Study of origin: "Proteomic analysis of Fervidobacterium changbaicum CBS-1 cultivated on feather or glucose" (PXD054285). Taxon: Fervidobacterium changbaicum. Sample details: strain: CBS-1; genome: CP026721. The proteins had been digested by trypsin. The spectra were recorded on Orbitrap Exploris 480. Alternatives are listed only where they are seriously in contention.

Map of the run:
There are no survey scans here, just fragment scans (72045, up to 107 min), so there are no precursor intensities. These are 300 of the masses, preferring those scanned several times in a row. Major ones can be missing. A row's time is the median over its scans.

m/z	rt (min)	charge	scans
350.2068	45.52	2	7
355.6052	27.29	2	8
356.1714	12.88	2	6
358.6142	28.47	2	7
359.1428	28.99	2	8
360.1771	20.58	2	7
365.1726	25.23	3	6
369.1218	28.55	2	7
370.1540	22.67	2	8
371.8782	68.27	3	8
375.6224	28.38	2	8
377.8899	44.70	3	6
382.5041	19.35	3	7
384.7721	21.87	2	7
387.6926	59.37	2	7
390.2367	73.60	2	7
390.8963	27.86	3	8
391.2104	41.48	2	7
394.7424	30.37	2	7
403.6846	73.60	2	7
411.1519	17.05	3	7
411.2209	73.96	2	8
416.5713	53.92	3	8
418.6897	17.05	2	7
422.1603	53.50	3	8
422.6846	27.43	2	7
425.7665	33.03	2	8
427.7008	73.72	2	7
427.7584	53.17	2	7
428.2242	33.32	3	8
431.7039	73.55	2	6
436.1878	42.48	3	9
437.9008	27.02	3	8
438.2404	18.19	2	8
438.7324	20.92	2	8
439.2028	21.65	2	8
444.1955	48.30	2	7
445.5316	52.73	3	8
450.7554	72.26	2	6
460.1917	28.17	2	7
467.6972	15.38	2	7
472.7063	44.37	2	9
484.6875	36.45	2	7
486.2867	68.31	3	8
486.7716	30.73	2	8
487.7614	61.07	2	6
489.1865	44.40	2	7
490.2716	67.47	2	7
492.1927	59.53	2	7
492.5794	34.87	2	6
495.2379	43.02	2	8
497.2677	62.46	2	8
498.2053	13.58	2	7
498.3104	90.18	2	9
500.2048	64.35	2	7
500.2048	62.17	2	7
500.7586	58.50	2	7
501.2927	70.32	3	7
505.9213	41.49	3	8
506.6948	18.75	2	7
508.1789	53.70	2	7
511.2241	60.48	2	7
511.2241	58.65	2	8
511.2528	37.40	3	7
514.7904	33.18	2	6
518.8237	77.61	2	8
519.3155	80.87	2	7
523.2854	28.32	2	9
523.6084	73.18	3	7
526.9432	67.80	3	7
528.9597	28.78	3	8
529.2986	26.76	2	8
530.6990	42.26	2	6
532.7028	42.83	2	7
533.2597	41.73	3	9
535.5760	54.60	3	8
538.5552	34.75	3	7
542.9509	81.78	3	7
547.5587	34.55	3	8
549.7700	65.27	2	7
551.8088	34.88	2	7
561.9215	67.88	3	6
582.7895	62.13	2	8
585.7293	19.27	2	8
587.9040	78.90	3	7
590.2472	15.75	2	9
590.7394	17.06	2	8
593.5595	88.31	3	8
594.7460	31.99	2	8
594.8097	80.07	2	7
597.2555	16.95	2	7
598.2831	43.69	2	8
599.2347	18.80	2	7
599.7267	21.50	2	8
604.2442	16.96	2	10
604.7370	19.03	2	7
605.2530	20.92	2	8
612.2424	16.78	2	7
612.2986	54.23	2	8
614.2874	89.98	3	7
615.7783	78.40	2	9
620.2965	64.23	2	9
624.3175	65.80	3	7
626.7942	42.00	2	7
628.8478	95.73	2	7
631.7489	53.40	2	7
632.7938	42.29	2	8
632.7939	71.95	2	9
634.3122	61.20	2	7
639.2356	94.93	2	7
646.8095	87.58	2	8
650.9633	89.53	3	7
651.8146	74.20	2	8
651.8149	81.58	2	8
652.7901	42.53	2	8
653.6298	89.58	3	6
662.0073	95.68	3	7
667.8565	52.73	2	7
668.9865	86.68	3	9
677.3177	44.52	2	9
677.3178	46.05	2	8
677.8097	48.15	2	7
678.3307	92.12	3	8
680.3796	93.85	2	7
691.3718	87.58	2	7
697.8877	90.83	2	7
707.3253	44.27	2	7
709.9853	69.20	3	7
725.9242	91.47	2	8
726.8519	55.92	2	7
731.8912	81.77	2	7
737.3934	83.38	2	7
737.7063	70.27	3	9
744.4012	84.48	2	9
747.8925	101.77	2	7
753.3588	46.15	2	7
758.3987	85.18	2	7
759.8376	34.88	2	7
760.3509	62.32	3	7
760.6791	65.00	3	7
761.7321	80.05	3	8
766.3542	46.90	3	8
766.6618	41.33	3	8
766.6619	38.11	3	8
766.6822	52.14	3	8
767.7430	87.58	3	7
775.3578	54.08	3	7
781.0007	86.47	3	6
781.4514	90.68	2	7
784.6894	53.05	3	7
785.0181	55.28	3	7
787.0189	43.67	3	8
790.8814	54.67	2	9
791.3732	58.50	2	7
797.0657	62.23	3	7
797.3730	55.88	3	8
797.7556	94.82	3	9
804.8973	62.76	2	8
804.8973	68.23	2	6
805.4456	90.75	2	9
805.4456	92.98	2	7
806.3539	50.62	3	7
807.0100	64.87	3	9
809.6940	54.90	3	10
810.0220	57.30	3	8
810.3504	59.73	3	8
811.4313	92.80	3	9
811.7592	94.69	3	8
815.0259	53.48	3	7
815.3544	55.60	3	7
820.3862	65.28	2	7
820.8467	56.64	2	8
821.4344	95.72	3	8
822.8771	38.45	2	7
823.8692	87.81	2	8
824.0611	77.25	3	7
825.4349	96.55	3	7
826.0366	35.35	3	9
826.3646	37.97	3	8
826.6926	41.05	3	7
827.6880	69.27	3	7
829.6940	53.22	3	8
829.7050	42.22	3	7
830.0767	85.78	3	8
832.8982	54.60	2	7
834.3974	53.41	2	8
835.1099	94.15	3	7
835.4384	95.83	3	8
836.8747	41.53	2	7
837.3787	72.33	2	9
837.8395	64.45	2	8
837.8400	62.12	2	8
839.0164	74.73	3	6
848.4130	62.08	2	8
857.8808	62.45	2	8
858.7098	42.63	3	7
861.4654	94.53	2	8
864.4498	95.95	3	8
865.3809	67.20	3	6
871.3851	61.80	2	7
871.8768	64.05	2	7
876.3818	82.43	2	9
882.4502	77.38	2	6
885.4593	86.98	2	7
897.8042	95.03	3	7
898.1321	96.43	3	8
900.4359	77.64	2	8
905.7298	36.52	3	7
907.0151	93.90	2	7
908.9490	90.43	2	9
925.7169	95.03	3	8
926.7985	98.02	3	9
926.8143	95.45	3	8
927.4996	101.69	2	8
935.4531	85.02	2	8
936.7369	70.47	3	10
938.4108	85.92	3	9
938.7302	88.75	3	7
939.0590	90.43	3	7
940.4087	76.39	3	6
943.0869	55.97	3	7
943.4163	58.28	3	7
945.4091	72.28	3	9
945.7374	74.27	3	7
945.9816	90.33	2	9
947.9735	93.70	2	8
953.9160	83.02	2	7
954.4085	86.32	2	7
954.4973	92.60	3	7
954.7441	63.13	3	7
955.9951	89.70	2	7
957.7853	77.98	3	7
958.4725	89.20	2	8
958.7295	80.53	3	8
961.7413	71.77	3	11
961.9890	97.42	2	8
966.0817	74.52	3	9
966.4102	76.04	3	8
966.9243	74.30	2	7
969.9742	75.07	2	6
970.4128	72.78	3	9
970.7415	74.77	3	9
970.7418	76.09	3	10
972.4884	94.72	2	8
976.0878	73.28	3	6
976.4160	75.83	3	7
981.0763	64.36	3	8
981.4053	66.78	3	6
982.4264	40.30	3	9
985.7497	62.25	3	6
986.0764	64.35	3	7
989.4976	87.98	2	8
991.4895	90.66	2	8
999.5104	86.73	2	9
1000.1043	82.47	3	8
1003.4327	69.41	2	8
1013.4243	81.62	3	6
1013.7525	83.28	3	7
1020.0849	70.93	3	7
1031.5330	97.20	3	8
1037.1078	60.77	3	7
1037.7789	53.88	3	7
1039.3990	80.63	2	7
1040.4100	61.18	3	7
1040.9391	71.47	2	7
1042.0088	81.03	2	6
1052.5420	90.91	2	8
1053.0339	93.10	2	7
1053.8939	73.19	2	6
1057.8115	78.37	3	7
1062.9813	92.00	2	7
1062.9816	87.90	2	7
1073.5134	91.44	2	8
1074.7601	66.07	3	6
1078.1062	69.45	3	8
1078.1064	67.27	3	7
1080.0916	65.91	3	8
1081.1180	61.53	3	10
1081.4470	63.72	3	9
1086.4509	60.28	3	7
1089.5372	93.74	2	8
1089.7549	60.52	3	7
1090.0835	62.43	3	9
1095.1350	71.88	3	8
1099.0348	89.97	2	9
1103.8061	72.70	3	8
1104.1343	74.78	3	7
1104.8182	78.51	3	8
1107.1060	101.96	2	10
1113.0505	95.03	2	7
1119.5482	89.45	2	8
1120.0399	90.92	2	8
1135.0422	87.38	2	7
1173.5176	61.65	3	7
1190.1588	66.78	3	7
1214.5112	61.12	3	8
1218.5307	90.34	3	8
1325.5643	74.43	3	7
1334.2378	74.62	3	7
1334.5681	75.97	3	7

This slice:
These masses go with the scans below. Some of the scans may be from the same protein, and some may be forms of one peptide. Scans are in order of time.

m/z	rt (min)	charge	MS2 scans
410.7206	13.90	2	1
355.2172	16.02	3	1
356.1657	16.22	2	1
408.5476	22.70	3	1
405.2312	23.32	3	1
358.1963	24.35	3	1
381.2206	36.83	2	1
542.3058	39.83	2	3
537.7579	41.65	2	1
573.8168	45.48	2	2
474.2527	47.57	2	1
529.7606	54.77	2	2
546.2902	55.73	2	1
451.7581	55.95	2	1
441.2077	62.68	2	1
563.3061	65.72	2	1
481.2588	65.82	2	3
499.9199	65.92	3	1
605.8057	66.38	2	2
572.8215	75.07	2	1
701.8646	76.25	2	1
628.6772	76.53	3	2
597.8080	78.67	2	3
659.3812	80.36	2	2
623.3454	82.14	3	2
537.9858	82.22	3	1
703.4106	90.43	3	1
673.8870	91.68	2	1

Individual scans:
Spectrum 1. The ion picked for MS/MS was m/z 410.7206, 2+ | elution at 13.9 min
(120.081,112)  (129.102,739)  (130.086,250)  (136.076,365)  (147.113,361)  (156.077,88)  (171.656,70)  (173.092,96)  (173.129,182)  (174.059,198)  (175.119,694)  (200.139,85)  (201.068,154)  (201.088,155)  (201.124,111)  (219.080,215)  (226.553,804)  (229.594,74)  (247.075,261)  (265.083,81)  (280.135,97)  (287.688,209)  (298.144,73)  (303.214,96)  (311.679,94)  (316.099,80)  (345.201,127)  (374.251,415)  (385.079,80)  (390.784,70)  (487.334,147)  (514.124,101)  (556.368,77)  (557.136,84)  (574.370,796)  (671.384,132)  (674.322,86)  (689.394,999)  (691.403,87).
Likeliest peptide: MDSLAKR
Assignment confidence: almost certain, 99%
What each peak is: 173.129 -> int(SL-CO); 175.119 -> y1; 200.139 -> int(AK); 201.124 -> int(SL); 219.080 -> a2; 247.075 -> b2; 287.688 -> y5++; 303.214 -> y2; 316.099 -> b3-H2O; 345.201 -> y6++; 374.251 -> y3; 487.334 -> y4; 574.370 -> y5; 671.384 -> y6-H2O; 689.394 -> y6

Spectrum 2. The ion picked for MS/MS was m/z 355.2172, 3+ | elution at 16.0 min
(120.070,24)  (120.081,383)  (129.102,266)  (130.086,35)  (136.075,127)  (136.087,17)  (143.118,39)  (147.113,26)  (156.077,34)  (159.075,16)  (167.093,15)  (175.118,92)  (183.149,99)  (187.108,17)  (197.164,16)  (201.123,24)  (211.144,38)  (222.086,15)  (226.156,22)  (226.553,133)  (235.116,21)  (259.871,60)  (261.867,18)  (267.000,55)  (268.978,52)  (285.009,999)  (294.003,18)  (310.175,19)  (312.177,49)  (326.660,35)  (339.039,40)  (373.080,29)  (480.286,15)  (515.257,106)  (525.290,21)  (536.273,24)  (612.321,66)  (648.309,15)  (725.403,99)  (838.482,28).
Likeliest peptide: KPIISNVHR
Assignment confidence: highly likely, 90%
What each peak is: 175.118 -> y1; 226.156 -> b2; 312.177 -> y2; 525.290 -> y4; 612.321 -> y5; 725.403 -> y6; 838.482 -> y7

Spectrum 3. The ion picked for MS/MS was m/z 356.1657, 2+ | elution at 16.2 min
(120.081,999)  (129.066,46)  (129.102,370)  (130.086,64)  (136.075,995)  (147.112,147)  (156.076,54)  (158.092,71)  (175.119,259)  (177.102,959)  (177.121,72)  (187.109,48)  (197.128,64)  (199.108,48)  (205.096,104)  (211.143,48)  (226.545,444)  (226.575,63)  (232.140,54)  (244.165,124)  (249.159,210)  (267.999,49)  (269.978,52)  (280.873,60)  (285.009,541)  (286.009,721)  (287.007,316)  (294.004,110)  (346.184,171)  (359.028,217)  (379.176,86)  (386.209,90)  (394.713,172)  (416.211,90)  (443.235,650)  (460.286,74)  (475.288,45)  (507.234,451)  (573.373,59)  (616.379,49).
Likeliest peptide: GFGAM[Oxidation]GR
Assignment confidence: about even, 55%
Other contenders: none of these [about even, 45%]
What each peak is: 120.081 -> immonium F; 158.092 -> y1-NH3; 175.119 -> y1; 177.102 -> a2; 205.096 -> b2; 232.140 -> y2; 379.176 -> y3; 443.235 -> y5-CH4SO; 507.234 -> y5

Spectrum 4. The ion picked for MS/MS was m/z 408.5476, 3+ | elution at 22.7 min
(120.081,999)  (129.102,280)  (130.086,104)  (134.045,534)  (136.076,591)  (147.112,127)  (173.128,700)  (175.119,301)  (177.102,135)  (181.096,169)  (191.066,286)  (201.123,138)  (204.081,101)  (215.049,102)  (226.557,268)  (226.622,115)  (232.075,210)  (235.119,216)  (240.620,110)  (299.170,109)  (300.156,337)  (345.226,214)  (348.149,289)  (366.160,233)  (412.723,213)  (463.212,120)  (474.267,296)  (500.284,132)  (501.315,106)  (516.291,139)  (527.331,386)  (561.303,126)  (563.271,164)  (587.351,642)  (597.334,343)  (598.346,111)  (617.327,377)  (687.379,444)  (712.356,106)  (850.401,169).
Likeliest peptide: GHREFPIRPD
Assignment confidence: about even, 60%
Other contenders: none of these [about even, 40%]
What each peak is: 120.081 -> immonium F; 134.045 -> y1; 240.620 -> b4++; 299.170 -> y5++; 463.212 -> b4-NH3; 500.284 -> y4; 597.334 -> y5

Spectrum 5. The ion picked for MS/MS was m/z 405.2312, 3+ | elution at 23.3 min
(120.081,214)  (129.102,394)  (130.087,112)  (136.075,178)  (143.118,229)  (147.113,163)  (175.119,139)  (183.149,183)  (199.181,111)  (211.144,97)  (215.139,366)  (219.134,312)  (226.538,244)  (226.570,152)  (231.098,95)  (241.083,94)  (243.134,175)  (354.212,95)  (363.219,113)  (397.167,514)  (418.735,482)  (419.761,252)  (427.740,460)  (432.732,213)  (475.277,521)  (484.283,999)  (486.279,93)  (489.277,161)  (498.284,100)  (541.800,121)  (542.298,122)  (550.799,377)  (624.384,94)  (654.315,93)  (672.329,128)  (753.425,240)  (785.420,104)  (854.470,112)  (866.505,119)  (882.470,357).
Likeliest peptide: IEEERKPIIS
Assignment confidence: almost certain, 99%
What each peak is: 215.139 -> a2; 219.134 -> y2; 243.134 -> b2; 432.732 -> b7-H2O++; 486.279 -> y8++; 489.277 -> b8-H2O++; 498.284 -> b8++; 541.800 -> y9-H2O++; 542.298 -> y9-H2O++ 13C; 550.799 -> y9++; 785.420 -> b6; 854.470 -> a7; 882.470 -> b7

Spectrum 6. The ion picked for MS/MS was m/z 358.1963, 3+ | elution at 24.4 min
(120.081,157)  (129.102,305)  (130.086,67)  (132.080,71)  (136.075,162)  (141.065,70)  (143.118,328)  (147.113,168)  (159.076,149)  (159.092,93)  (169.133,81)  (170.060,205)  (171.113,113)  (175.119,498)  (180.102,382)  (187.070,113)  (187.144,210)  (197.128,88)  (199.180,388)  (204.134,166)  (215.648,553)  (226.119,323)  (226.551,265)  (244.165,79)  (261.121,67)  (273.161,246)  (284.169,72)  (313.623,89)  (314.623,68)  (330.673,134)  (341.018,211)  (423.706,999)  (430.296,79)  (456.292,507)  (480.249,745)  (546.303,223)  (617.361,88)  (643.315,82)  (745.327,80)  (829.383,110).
Likeliest peptide: ILGEDDVRR
Assignment confidence: almost certain, 99%
What each peak is: 143.118 -> int(LG-CO); 159.076 -> int(GE-CO); 171.113 -> int(LG); 175.119 -> y1; 187.070 -> int(GE); 199.180 -> a2; 215.648 -> y3++; 273.161 -> y4++; 330.673 -> y5++; 423.706 -> y7++; 480.249 -> y8++; 643.315 -> y5-NH3; 829.383 -> y7-NH3

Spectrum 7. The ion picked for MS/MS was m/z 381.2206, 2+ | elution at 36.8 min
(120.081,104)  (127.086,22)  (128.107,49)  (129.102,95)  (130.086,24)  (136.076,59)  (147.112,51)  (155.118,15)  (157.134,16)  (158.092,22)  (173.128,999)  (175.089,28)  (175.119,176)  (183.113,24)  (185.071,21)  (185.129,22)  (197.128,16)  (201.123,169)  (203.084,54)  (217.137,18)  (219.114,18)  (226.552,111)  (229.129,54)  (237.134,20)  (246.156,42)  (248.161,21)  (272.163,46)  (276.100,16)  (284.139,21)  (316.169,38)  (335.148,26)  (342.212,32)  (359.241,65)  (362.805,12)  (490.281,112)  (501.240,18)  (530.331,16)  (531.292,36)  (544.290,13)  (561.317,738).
Likeliest peptide: SIAMIAR
Assignment confidence: almost certain, 99%
What each peak is: 157.134 -> int(IA-CO); 158.092 -> y1-NH3; 173.128 -> a2; 175.089 -> int(AM-CO); 175.119 -> y1; 183.113 -> b2-H2O; 185.129 -> int(IA); 201.123 -> b2; 203.084 -> int(AM); 229.129 -> y2-NH3; 246.156 -> y2; 272.163 -> b3; 316.169 -> int(IAM); 342.212 -> y3-NH3; 359.241 -> y3; 490.281 -> y4; 544.290 -> y5-NH3; 561.317 -> y5

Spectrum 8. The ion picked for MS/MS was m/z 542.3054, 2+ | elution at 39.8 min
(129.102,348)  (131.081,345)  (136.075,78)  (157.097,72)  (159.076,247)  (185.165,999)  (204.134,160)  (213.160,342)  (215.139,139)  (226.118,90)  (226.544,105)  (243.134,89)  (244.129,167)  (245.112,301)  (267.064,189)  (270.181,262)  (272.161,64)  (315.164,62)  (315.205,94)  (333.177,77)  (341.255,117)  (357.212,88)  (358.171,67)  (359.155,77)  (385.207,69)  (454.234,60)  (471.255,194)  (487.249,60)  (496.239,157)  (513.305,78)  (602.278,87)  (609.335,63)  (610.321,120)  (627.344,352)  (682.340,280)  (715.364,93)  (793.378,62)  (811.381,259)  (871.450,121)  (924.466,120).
Likeliest peptide: LVGVIDKNPE
Assignment confidence: almost certain, 99%
What each peak is: 185.165 -> a2; 213.160 -> b2; 245.112 -> y2; 270.181 -> b3; 357.212 -> int(IDK); 358.171 -> int(DKN); 359.155 -> y3; 385.207 -> int(GVID); 471.255 -> int(IDKN); 487.249 -> y4; 602.278 -> y5; 715.364 -> y6; 871.450 -> y8

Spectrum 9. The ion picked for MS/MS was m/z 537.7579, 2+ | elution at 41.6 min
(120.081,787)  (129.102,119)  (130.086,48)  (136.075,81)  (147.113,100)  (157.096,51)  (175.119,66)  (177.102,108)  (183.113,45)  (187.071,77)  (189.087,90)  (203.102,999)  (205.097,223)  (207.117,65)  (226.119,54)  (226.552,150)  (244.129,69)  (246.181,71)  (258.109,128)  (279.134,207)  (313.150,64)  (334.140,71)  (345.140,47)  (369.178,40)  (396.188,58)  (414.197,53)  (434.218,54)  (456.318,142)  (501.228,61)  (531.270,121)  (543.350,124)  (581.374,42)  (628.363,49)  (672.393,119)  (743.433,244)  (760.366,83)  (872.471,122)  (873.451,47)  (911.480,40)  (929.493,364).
Likeliest peptide: C[Carbamidomethyl]M[Oxidation]ADLPVPR
Assignment confidence: highly likely, 90%
What each peak is: 175.119 -> y1; 581.374 -> y5

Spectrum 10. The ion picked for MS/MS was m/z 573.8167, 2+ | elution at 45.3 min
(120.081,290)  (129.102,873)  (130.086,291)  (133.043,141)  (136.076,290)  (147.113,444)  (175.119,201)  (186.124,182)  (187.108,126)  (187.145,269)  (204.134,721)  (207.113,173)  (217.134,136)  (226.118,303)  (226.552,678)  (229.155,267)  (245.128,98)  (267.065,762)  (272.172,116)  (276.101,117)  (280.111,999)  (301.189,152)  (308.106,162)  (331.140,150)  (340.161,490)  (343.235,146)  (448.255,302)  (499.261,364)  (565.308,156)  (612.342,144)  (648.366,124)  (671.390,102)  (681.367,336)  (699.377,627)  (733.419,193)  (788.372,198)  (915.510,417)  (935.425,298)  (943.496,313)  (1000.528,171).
Likeliest peptide: RINDLSPFGK
Assignment confidence: almost certain, 99%
What each peak is: 120.081 -> immonium F; 129.102 -> y1-H2O; 130.086 -> y1-NH3; 147.113 -> y1; 186.124 -> y2-H2O; 187.108 -> y2-NH3; 204.134 -> y2; 448.255 -> y4; 499.261 -> b4; 565.308 -> precursor-NH3++; 612.342 -> b5; 648.366 -> y6; 681.367 -> b6-H2O; 699.377 -> b6; 943.496 -> b8; 1000.528 -> b9

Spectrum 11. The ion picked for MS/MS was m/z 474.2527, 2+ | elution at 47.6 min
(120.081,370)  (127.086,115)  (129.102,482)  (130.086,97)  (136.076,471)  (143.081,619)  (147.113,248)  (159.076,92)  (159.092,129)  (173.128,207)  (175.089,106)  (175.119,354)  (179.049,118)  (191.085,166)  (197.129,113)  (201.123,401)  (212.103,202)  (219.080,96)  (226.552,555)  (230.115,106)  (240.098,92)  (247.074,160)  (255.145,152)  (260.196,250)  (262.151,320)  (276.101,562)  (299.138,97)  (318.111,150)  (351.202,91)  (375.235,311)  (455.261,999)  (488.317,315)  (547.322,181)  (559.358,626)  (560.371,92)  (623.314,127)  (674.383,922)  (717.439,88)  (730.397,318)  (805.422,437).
Likeliest peptide: AAMDAIISR
Assignment confidence: almost certain, 99%
What each peak is: 143.081 -> b2; 175.119 -> y1; 262.151 -> y2; 318.111 -> int(AMD); 375.235 -> y3; 488.317 -> y4; 559.358 -> y5; 674.383 -> y6; 805.422 -> y7

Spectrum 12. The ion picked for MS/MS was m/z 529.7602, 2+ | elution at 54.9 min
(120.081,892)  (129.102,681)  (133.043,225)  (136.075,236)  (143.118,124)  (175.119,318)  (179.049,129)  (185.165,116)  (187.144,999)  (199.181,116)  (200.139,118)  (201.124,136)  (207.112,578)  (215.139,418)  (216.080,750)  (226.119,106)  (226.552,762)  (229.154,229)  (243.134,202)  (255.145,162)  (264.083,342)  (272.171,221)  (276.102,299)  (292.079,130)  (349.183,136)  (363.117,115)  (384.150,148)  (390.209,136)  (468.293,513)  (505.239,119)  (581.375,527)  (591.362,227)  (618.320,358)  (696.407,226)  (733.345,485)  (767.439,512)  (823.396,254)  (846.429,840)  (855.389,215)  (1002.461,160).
Likeliest peptide: C[Carbamidomethyl]MADLPVPR
Assignment confidence: almost certain, 99%
What each peak is: 133.043 -> a1; 175.119 -> y1; 255.145 -> y2-NH3; 264.083 -> a2; 272.171 -> y2; 292.079 -> b2; 363.117 -> b3; 468.293 -> y4; 581.375 -> y5; 696.407 -> y6; 767.439 -> y7

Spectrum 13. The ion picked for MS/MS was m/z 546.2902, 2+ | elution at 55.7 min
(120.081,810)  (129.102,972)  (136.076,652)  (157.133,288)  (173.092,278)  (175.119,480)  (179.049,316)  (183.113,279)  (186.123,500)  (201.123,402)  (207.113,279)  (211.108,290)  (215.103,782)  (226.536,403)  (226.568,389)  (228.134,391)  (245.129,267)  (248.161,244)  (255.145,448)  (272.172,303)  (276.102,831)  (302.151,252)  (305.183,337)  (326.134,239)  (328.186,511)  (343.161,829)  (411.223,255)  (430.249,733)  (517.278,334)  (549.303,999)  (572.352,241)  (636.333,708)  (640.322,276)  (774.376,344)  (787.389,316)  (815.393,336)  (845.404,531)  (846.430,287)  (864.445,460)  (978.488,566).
Likeliest peptide: INDLSPFGKT
Assignment confidence: almost certain, 99%
What each peak is: 120.081 -> immonium F; 211.108 -> b2-NH3; 228.134 -> b2; 248.161 -> y2; 302.151 -> int(PFG); 305.183 -> y3; 326.134 -> b3-NH3; 343.161 -> b3; 549.303 -> y5; 636.333 -> y6; 640.322 -> b6; 787.389 -> b7; 846.430 -> y8-H2O; 864.445 -> y8; 978.488 -> y9

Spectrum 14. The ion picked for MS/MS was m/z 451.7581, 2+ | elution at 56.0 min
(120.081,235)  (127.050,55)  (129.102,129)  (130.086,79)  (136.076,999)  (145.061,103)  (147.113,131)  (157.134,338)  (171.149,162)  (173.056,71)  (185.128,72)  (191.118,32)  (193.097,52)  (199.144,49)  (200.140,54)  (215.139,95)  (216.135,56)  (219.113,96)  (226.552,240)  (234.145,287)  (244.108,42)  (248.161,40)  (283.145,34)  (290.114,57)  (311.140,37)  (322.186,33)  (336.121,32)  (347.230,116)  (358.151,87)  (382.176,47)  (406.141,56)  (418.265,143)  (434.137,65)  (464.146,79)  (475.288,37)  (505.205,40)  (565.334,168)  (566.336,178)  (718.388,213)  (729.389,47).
Likeliest peptide: ALGWNITK
Assignment confidence: almost certain, 98%
What each peak is: 129.102 -> y1-H2O; 130.086 -> y1-NH3; 147.113 -> y1; 157.134 -> a2; 185.128 -> b2; 248.161 -> y2; 475.288 -> y4; 718.388 -> y6
Another precursor seems to contribute: DGYFALSK (2+, m/z 450.73): 173.056 -> b2; 234.145 -> y2; 336.121 -> b3; 347.230 -> y3; 418.265 -> y4; 565.334 -> y5

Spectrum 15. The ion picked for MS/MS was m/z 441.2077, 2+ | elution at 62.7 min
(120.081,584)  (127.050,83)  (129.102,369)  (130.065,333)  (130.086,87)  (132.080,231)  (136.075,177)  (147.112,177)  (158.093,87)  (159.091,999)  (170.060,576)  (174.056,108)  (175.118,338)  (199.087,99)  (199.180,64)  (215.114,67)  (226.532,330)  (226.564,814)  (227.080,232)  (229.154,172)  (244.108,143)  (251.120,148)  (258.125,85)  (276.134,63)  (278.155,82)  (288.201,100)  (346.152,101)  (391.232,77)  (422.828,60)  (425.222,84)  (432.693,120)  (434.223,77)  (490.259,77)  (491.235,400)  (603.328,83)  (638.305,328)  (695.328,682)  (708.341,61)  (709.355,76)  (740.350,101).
Likeliest peptide: WGFGAMGR
Assignment confidence: almost certain, 99%
What each peak is: 120.081 -> immonium F; 158.093 -> y1-NH3; 159.091 -> immonium W; 175.118 -> y1; 215.114 -> y2-NH3; 244.108 -> b2; 276.134 -> int(FGA); 346.152 -> y3-NH3; 432.693 -> precursor-NH3++; 434.223 -> y4; 491.235 -> y5; 638.305 -> y6; 695.328 -> y7

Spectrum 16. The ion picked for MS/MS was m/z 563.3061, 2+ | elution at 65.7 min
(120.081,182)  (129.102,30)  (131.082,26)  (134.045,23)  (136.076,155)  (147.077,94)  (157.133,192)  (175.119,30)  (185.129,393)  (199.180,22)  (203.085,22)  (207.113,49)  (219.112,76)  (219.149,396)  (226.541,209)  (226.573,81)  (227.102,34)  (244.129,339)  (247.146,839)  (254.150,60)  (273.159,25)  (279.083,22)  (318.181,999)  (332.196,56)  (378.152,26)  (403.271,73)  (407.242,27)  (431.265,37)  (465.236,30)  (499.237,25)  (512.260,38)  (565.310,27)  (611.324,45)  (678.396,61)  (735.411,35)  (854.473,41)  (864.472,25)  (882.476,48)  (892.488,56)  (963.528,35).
Likeliest peptide: GTIVGHIGFPQ
Assignment confidence: almost certain, 99%
What each peak is: 120.081 -> immonium F; 131.082 -> a2; 147.077 -> y1; 227.102 -> y2-NH3; 244.129 -> y2; 254.150 -> b3-H2O; 565.310 -> b6; 678.396 -> b7; 735.411 -> b8; 864.472 -> b9-H2O; 882.476 -> b9

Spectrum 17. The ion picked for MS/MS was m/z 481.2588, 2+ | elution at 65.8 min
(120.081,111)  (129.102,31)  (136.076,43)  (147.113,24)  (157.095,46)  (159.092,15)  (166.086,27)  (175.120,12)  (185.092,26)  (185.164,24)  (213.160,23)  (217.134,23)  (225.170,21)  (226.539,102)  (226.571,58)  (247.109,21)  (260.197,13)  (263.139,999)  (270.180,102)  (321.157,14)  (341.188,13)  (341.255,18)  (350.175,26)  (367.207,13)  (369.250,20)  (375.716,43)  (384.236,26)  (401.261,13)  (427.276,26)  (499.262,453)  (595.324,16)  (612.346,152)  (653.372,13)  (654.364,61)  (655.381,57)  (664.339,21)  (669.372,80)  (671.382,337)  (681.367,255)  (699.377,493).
Against scan 10, the neutral mass is about 185.12 Da lighter. The peaks in common include that scan's b4, b5 and b6. Shifted by that mass: that scan's y4 to 263.139 (y2 here).
Likeliest peptide: RINDLSPF
Assignment confidence: almost certain, 98%
What each peak is: 120.081 -> immonium F; 157.095 -> int(SP-CO); 166.086 -> y1; 185.092 -> int(SP); 263.139 -> y2; 341.188 -> b6-H2O++; 350.175 -> y3; 367.207 -> b3-NH3; 384.236 -> b3; 499.262 -> b4; 595.324 -> b5-NH3; 612.346 -> b5; 671.382 -> a6; 681.367 -> b6-H2O; 699.377 -> b6

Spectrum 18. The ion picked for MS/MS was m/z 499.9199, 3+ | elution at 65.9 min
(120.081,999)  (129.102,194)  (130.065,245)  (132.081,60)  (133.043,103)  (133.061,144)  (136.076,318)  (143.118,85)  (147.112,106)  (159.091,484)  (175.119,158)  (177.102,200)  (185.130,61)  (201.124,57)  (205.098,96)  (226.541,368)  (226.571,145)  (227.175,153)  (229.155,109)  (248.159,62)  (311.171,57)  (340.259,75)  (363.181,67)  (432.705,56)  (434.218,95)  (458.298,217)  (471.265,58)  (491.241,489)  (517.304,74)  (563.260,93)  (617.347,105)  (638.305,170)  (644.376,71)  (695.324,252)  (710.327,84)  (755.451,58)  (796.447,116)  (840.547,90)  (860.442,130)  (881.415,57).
Compared with scan 15, the neutral mass is about 616.34 Da heavier. Shared peaks include that scan's y1, y4, y5, y6 and y7. Moved by the same mass: scan 15's b2 to 860.442 (b7 here).
Likeliest peptide: M[Oxidation]RIVTWGFGAMGR
Assignment confidence: almost certain, 99%
What each peak is: 120.081 -> immonium F; 159.091 -> immonium W; 175.119 -> y1; 177.102 -> int(GF-CO); 201.124 -> int(VT); 205.098 -> int(GF); 363.181 -> y3; 434.218 -> y4; 491.241 -> y5; 617.347 -> b5; 638.305 -> y6; 695.324 -> y7; 796.447 -> b7-CH4SO; 860.442 -> b7; 881.415 -> y8

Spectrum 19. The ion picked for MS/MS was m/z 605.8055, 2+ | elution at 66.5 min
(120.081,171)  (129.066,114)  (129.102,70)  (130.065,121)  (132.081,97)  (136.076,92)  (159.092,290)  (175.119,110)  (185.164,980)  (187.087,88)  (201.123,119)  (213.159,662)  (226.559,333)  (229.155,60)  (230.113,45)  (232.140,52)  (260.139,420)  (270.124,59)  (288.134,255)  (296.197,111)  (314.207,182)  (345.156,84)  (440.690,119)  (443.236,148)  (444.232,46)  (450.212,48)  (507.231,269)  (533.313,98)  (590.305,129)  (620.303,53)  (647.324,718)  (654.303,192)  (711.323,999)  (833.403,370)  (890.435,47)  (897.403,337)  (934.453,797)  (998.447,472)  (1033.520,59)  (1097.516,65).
Likeliest peptide: IVTWGFGAM[Oxidation]GR
Assignment confidence: almost certain, 99%
What each peak is: 120.081 -> immonium F; 129.066 -> int(GA); 159.092 -> immonium W; 175.119 -> y1; 185.164 -> a2; 201.123 -> int(VT); 213.159 -> b2; 232.140 -> y2; 260.139 -> int(TW-CO); 270.124 -> int(TW-H2O); 288.134 -> int(TW); 296.197 -> b3-H2O; 314.207 -> b3; 345.156 -> int(TWG); 440.690 -> y8-NH3++; 443.236 -> y5-CH4SO; 450.212 -> y4; 507.231 -> y5; 590.305 -> y6-CH4SO; 647.324 -> y7-CH4SO; 654.303 -> y6; 711.323 -> y7; 833.403 -> y8-CH4SO; 897.403 -> y8; 934.453 -> y9-CH4SO; 998.447 -> y9; 1033.520 -> y10-CH4SO; 1097.516 -> y10

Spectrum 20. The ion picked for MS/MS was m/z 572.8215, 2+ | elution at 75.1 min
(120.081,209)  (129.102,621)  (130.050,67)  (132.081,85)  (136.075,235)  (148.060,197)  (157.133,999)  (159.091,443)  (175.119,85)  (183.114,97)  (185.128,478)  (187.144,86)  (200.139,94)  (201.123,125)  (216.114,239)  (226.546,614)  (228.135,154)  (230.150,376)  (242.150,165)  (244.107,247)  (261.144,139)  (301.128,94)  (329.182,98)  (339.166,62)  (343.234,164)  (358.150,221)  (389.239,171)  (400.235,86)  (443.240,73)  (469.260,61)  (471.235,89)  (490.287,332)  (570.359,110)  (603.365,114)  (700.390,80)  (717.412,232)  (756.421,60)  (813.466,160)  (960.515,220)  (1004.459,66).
Relative to scan 14, the neutral mass is about 242.13 Da heavier. Recurring here: scan 14's b2. Moved by the same mass: scan 14's y1 to 389.239 (y3 here), y2 to 490.287 (y4 here), y4 to 717.412 (y6 here), y6 to 960.515 (y8 here).
Likeliest peptide: ALGWNITKIE
Assignment confidence: almost certain, 99%
What each peak is: 130.050 -> y1-H2O; 148.060 -> y1; 157.133 -> a2; 159.091 -> immonium W; 185.128 -> b2; 200.139 -> int(NI-CO); 216.114 -> int(GW-CO); 228.135 -> int(NI); 230.150 -> int(TK); 242.150 -> b3; 244.107 -> int(GW); 261.144 -> y2; 301.128 -> int(WN); 329.182 -> int(NIT); 343.234 -> int(ITK); 358.150 -> int(GWN); 389.239 -> y3; 443.240 -> y7-H2O++; 471.235 -> int(LGWN); 490.287 -> y4; 603.365 -> y5; 700.390 -> y6-NH3; 717.412 -> y6; 960.515 -> y8

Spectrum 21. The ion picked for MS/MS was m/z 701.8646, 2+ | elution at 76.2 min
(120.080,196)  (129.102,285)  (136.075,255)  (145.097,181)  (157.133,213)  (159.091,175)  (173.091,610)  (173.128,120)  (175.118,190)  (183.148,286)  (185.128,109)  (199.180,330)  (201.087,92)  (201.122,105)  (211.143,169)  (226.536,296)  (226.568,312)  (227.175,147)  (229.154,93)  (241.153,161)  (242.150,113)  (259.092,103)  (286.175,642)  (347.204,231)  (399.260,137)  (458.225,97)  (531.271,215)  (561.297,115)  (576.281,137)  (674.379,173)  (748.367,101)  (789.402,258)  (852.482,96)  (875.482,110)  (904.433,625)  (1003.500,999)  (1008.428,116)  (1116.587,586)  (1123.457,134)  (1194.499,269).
Relative to scan 20, the neutral mass is about 258.09 Da heavier. Recurring here: scan 20's b2 and b3. Moved by the same mass: scan 20's y4 to 748.367 (y6 here).
Likeliest peptide: ALGWNITKIEEE
Assignment confidence: about even, 55%
Other contenders: none of these [about even, 45%]
What each peak is: 157.133 -> a2; 159.091 -> immonium W; 185.128 -> b2; 242.150 -> b3; 259.092 -> y2-H2O; 748.367 -> y6

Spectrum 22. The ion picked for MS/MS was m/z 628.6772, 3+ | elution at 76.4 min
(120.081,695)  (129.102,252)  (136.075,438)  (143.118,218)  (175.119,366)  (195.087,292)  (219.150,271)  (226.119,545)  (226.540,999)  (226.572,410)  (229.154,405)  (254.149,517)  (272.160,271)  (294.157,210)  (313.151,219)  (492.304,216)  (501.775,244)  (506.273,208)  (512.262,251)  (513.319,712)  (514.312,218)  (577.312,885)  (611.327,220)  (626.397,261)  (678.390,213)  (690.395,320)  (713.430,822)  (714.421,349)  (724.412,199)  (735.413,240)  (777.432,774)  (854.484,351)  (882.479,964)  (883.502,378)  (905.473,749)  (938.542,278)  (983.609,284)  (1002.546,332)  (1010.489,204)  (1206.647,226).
Compared with scan 16, this peptide measures about 758.41 Da heavier. The peaks in common include scan 16's b7, b8 and b9. Shifted by that mass: scan 16's y1 to 905.473 (y8 here), y2 to 1002.546 (y9 here).
Likeliest peptide: GTIVGHIGFPQSIAM[Oxidation]IAR
Assignment confidence: about even, 55%
Other contenders: GTIVGHIGFPQSIAMISR [about even, 45%]
What each peak is, assuming the first: 120.081 -> immonium F; 175.119 -> y1; 195.087 -> int(GH); 226.119 -> int(PQ); 254.149 -> b3-H2O; 272.160 -> b3; 294.157 -> int(VGH); 313.151 -> int(PQS); 501.775 -> y9++; 506.273 -> y4; 577.312 -> y5; 626.397 -> y6-CH4SO; 678.390 -> b7; 690.395 -> y6; 713.430 -> y7-CH4SO; 735.413 -> b8; 777.432 -> y7; 854.484 -> y16-H2O++; 882.479 -> b9; 905.473 -> y8; 938.542 -> y9-CH4SO; 1002.546 -> y9; 1206.647 -> y11

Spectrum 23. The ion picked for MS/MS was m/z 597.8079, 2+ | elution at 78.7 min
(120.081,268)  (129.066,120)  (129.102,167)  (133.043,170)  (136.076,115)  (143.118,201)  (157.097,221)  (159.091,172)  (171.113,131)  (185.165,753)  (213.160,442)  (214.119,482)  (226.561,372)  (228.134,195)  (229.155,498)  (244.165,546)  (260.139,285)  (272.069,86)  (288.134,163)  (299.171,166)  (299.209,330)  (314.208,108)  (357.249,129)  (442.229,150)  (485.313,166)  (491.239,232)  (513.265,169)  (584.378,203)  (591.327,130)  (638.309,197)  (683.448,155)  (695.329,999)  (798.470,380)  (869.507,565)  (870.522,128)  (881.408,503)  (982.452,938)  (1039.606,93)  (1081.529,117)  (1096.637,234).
Compared with scan 19, the neutral mass is about 16.00 Da lighter. The peaks in common include that scan's b2 and b3. Shifted by that mass: that scan's y5 to 491.239, y6 to 638.309, y7 to 695.329, y8 to 881.408, y9 to 982.452.
Likeliest peptide: IVTWGFGAMGR
Assignment confidence: almost certain, 99%
What each peak is: 120.081 -> immonium F; 129.066 -> int(GA); 159.091 -> immonium W; 185.165 -> a2; 213.160 -> b2; 260.139 -> int(TW-CO); 288.134 -> int(TW); 314.208 -> b3; 491.239 -> y5; 638.309 -> y6; 695.329 -> y7; 881.408 -> y8; 982.452 -> y9; 1081.529 -> y10
Another precursor seems to contribute: VGGLADVVGALPK (2+, m/z 598.36): 157.097 -> b2; 214.119 -> b3; 244.165 -> y2; 357.249 -> y3; 513.265 -> b6; 584.378 -> y6; 683.448 -> y7; 798.470 -> y8; 869.507 -> y9; 1096.637 -> y12

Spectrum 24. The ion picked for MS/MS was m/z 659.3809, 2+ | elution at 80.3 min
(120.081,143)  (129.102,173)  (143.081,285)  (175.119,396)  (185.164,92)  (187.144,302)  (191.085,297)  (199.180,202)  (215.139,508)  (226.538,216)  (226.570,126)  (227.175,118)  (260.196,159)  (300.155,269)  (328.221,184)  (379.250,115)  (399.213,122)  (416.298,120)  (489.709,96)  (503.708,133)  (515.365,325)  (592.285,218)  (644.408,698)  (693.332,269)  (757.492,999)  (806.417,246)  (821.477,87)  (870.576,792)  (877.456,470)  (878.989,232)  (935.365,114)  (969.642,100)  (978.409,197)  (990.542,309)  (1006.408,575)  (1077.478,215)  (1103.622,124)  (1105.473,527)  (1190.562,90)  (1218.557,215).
Likeliest peptide: TLIIALTGVC[Carbamidomethyl]TR
Assignment confidence: almost certain, 99%
What each peak is: 175.119 -> y1; 187.144 -> a2; 215.139 -> b2; 328.221 -> b3; 592.285 -> y5; 693.332 -> y6; 806.417 -> y7; 877.456 -> y8; 990.542 -> y9; 1103.622 -> y10

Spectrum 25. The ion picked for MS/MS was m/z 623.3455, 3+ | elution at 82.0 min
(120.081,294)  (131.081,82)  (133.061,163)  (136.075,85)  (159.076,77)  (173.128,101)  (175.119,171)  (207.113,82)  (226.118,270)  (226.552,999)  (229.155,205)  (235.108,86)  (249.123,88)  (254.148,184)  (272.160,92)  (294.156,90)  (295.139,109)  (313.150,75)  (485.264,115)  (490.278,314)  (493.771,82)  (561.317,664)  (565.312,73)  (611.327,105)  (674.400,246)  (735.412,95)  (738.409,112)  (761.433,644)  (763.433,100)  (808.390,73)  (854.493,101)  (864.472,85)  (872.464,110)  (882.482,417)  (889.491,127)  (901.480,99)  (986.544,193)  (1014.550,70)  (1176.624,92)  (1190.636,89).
Relative to scan 16, this peptide measures about 742.42 Da heavier. The peaks in common include that scan's b6, b8 and b9. Moved by the same mass: scan 16's y1 to 889.491 (y8 here), y2 to 986.544 (y9 here).
Likeliest peptide: GTIVGHIGFPQSIAMIAR
Assignment confidence: almost certain, 99%
What each peak is: 120.081 -> immonium F; 131.081 -> a2; 159.076 -> b2; 175.119 -> y1; 226.118 -> int(PQ); 254.148 -> b3-H2O; 272.160 -> b3; 294.156 -> int(VGH); 295.139 -> int(PQS-H2O); 313.150 -> int(PQS); 485.264 -> y9-NH3++; 490.278 -> y4; 493.771 -> y9++; 561.317 -> y5; 565.312 -> b6; 674.400 -> y6; 735.412 -> b8; 761.433 -> y7; 864.472 -> b9-H2O; 872.464 -> y8-NH3; 882.482 -> b9; 889.491 -> y8; 986.544 -> y9; 1176.624 -> b12-H2O; 1190.636 -> y11

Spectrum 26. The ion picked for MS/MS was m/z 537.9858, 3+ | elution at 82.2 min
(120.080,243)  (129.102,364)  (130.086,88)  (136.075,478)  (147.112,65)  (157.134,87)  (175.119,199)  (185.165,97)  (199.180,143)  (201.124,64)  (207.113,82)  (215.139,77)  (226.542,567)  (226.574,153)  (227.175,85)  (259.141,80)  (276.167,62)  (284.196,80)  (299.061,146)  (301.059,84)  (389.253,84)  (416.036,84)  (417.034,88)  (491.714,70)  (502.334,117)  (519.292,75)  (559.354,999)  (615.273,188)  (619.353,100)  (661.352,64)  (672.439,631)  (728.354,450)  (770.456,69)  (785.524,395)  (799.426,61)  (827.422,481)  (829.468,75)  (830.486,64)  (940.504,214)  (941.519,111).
Likeliest peptide: NKGAEDLVIIGIITR
Assignment confidence: almost certain, 98%
What each peak is: 175.119 -> y1; 199.180 -> int(II-CO); 215.139 -> int(IT); 227.175 -> int(II); 259.141 -> y2-NH3; 276.167 -> y2; 284.196 -> int(IIG); 389.253 -> y3; 502.334 -> y4; 559.354 -> y5; 615.273 -> b6; 672.439 -> y6; 728.354 -> b7; 785.524 -> y7; 799.426 -> a8; 827.422 -> b8; 940.504 -> b9

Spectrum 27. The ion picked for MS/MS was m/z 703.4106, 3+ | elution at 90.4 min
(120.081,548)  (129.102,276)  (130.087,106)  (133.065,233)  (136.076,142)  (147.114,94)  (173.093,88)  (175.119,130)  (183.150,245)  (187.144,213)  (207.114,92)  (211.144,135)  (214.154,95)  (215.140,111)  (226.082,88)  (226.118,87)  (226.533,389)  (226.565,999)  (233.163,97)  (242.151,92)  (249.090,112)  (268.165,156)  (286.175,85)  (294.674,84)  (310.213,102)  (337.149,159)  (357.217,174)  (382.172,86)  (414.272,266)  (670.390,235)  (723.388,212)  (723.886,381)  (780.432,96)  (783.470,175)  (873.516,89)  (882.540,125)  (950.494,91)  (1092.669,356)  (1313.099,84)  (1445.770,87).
Likeliest peptide: ATIAIATNM[Oxidation]IPIVIGAQPGLK
Assignment confidence: highly likely, 90%
What each peak is: 129.102 -> y1-H2O; 130.087 -> y1-NH3; 147.114 -> y1; 173.093 -> b2; 242.151 -> int(IGA); 268.165 -> b3-H2O; 286.175 -> b3; 310.213 -> int(PIV); 357.217 -> b4; 414.272 -> y4; 670.390 -> y7; 783.470 -> y8; 882.540 -> y9; 1092.669 -> y11

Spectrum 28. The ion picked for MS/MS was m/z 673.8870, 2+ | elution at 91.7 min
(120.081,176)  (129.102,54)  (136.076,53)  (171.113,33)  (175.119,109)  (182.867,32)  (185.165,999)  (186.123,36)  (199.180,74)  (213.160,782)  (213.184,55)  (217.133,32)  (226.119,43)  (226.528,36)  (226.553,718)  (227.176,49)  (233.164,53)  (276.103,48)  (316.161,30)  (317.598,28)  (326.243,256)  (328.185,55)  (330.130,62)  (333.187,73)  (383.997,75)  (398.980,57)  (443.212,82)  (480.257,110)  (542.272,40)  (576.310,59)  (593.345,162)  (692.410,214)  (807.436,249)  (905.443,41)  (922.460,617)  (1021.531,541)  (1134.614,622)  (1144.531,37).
Likeliest peptide: VILVDDVLFTGR
Assignment confidence: almost certain, 99%
What each peak is: 120.081 -> immonium F; 175.119 -> y1; 185.165 -> a2; 199.180 -> int(IL-CO); 213.160 -> b2; 227.176 -> int(IL); 316.161 -> y3-NH3; 326.243 -> b3; 328.185 -> int(LVD); 330.130 -> int(VDD); 333.187 -> y3; 443.212 -> int(LVDD); 480.257 -> y4; 576.310 -> y5-NH3; 593.345 -> y5; 692.410 -> y6; 807.436 -> y7; 905.443 -> y8-NH3; 922.460 -> y8; 1021.531 -> y9; 1134.614 -> y10

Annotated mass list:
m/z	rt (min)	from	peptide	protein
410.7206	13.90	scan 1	MDSLAKR	NADP-binding protein (A0ABX5QTJ1)
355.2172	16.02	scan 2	KPIISNVHR	NADP-binding protein (A0ABX5QTJ1)
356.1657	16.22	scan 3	GFGAM[Oxidation]GR (uncertain)	NADP-binding protein (A0ABX5QTJ1), if the peptide is right
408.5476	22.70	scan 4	GHREFPIRPD (uncertain)	pyrR, if the peptide is right
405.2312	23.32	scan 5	IEEERKPIIS	NADP-binding protein (A0ABX5QTJ1)
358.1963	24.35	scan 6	ILGEDDVRR	pyrR
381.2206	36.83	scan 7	SIAMIAR	NADP-binding protein (A0ABX5QTJ1)
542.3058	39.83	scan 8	LVGVIDKNPE	NADP-binding protein (A0ABX5QTJ1)
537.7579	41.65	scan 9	C[Carbamidomethyl]M[Oxidation]ADLPVPR	NADP-binding protein (A0ABX5QTJ1)
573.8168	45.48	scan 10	RINDLSPFGK	NADP-binding protein (A0ABX5QTJ1)
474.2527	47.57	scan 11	AAMDAIISR	pyrR
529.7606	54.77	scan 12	C[Carbamidomethyl]MADLPVPR	NADP-binding protein (A0ABX5QTJ1)
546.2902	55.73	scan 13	INDLSPFGKT	NADP-binding protein (A0ABX5QTJ1)
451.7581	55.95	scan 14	ALGWNITK	NADP-binding protein (A0ABX5QTJ1)
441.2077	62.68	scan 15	WGFGAMGR	NADP-binding protein (A0ABX5QTJ1)
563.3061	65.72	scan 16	GTIVGHIGFPQ	NADP-binding protein (A0ABX5QTJ1)
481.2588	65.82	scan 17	RINDLSPF	NADP-binding protein (A0ABX5QTJ1)
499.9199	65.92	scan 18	M[Oxidation]RIVTWGFGAMGR	NADP-binding protein (A0ABX5QTJ1)
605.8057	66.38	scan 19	IVTWGFGAM[Oxidation]GR	NADP-binding protein (A0ABX5QTJ1)
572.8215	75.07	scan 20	ALGWNITKIE	NADP-binding protein (A0ABX5QTJ1)
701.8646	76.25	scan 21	ALGWNITKIEEE (uncertain)	NADP-binding protein (A0ABX5QTJ1), if the peptide is right
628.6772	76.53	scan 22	GTIVGHIGFPQSIAM[Oxidation]IAR (uncertain)	NADP-binding protein (A0ABX5QTJ1), if the peptide is right
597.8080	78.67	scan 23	IVTWGFGAMGR	NADP-binding protein (A0ABX5QTJ1)
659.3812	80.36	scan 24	TLIIALTGVC[Carbamidomethyl]TR	NADP-binding protein (A0ABX5QTJ1)
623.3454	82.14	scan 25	GTIVGHIGFPQSIAMIAR	NADP-binding protein (A0ABX5QTJ1)
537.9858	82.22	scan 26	NKGAEDLVIIGIITR	pyrR
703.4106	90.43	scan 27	ATIAIATNM[Oxidation]IPIVIGAQPGLK	NADP-binding protein (A0ABX5QTJ1)
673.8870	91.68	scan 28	VILVDDVLFTGR	pyrR

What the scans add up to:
- Scans 1, 2, 5, 7, 8, 9, 10, 12, 13, 14, 15, 16, 17, 18, 19, 20, 23, 24, 25 and 27: 18 peptides of NADP-binding protein (CBS1_07510, A0ABX5QTJ1). These scans cover residues 1-13, 27-36, 116-122, 140-151, 159-169, 190-229 and 300-329 of its 336 residues. Scans 3, 21 and 22 may belong here too.
- Scans 6, 11, 26 and 28: 4 peptides of Bifunctional protein PyrR (pyrR, A0ABX5QSF6). These scans cover residues 4-12, 25-39, 94-105 and 109-117 of its 178 residues. Scan 4 may belong here too.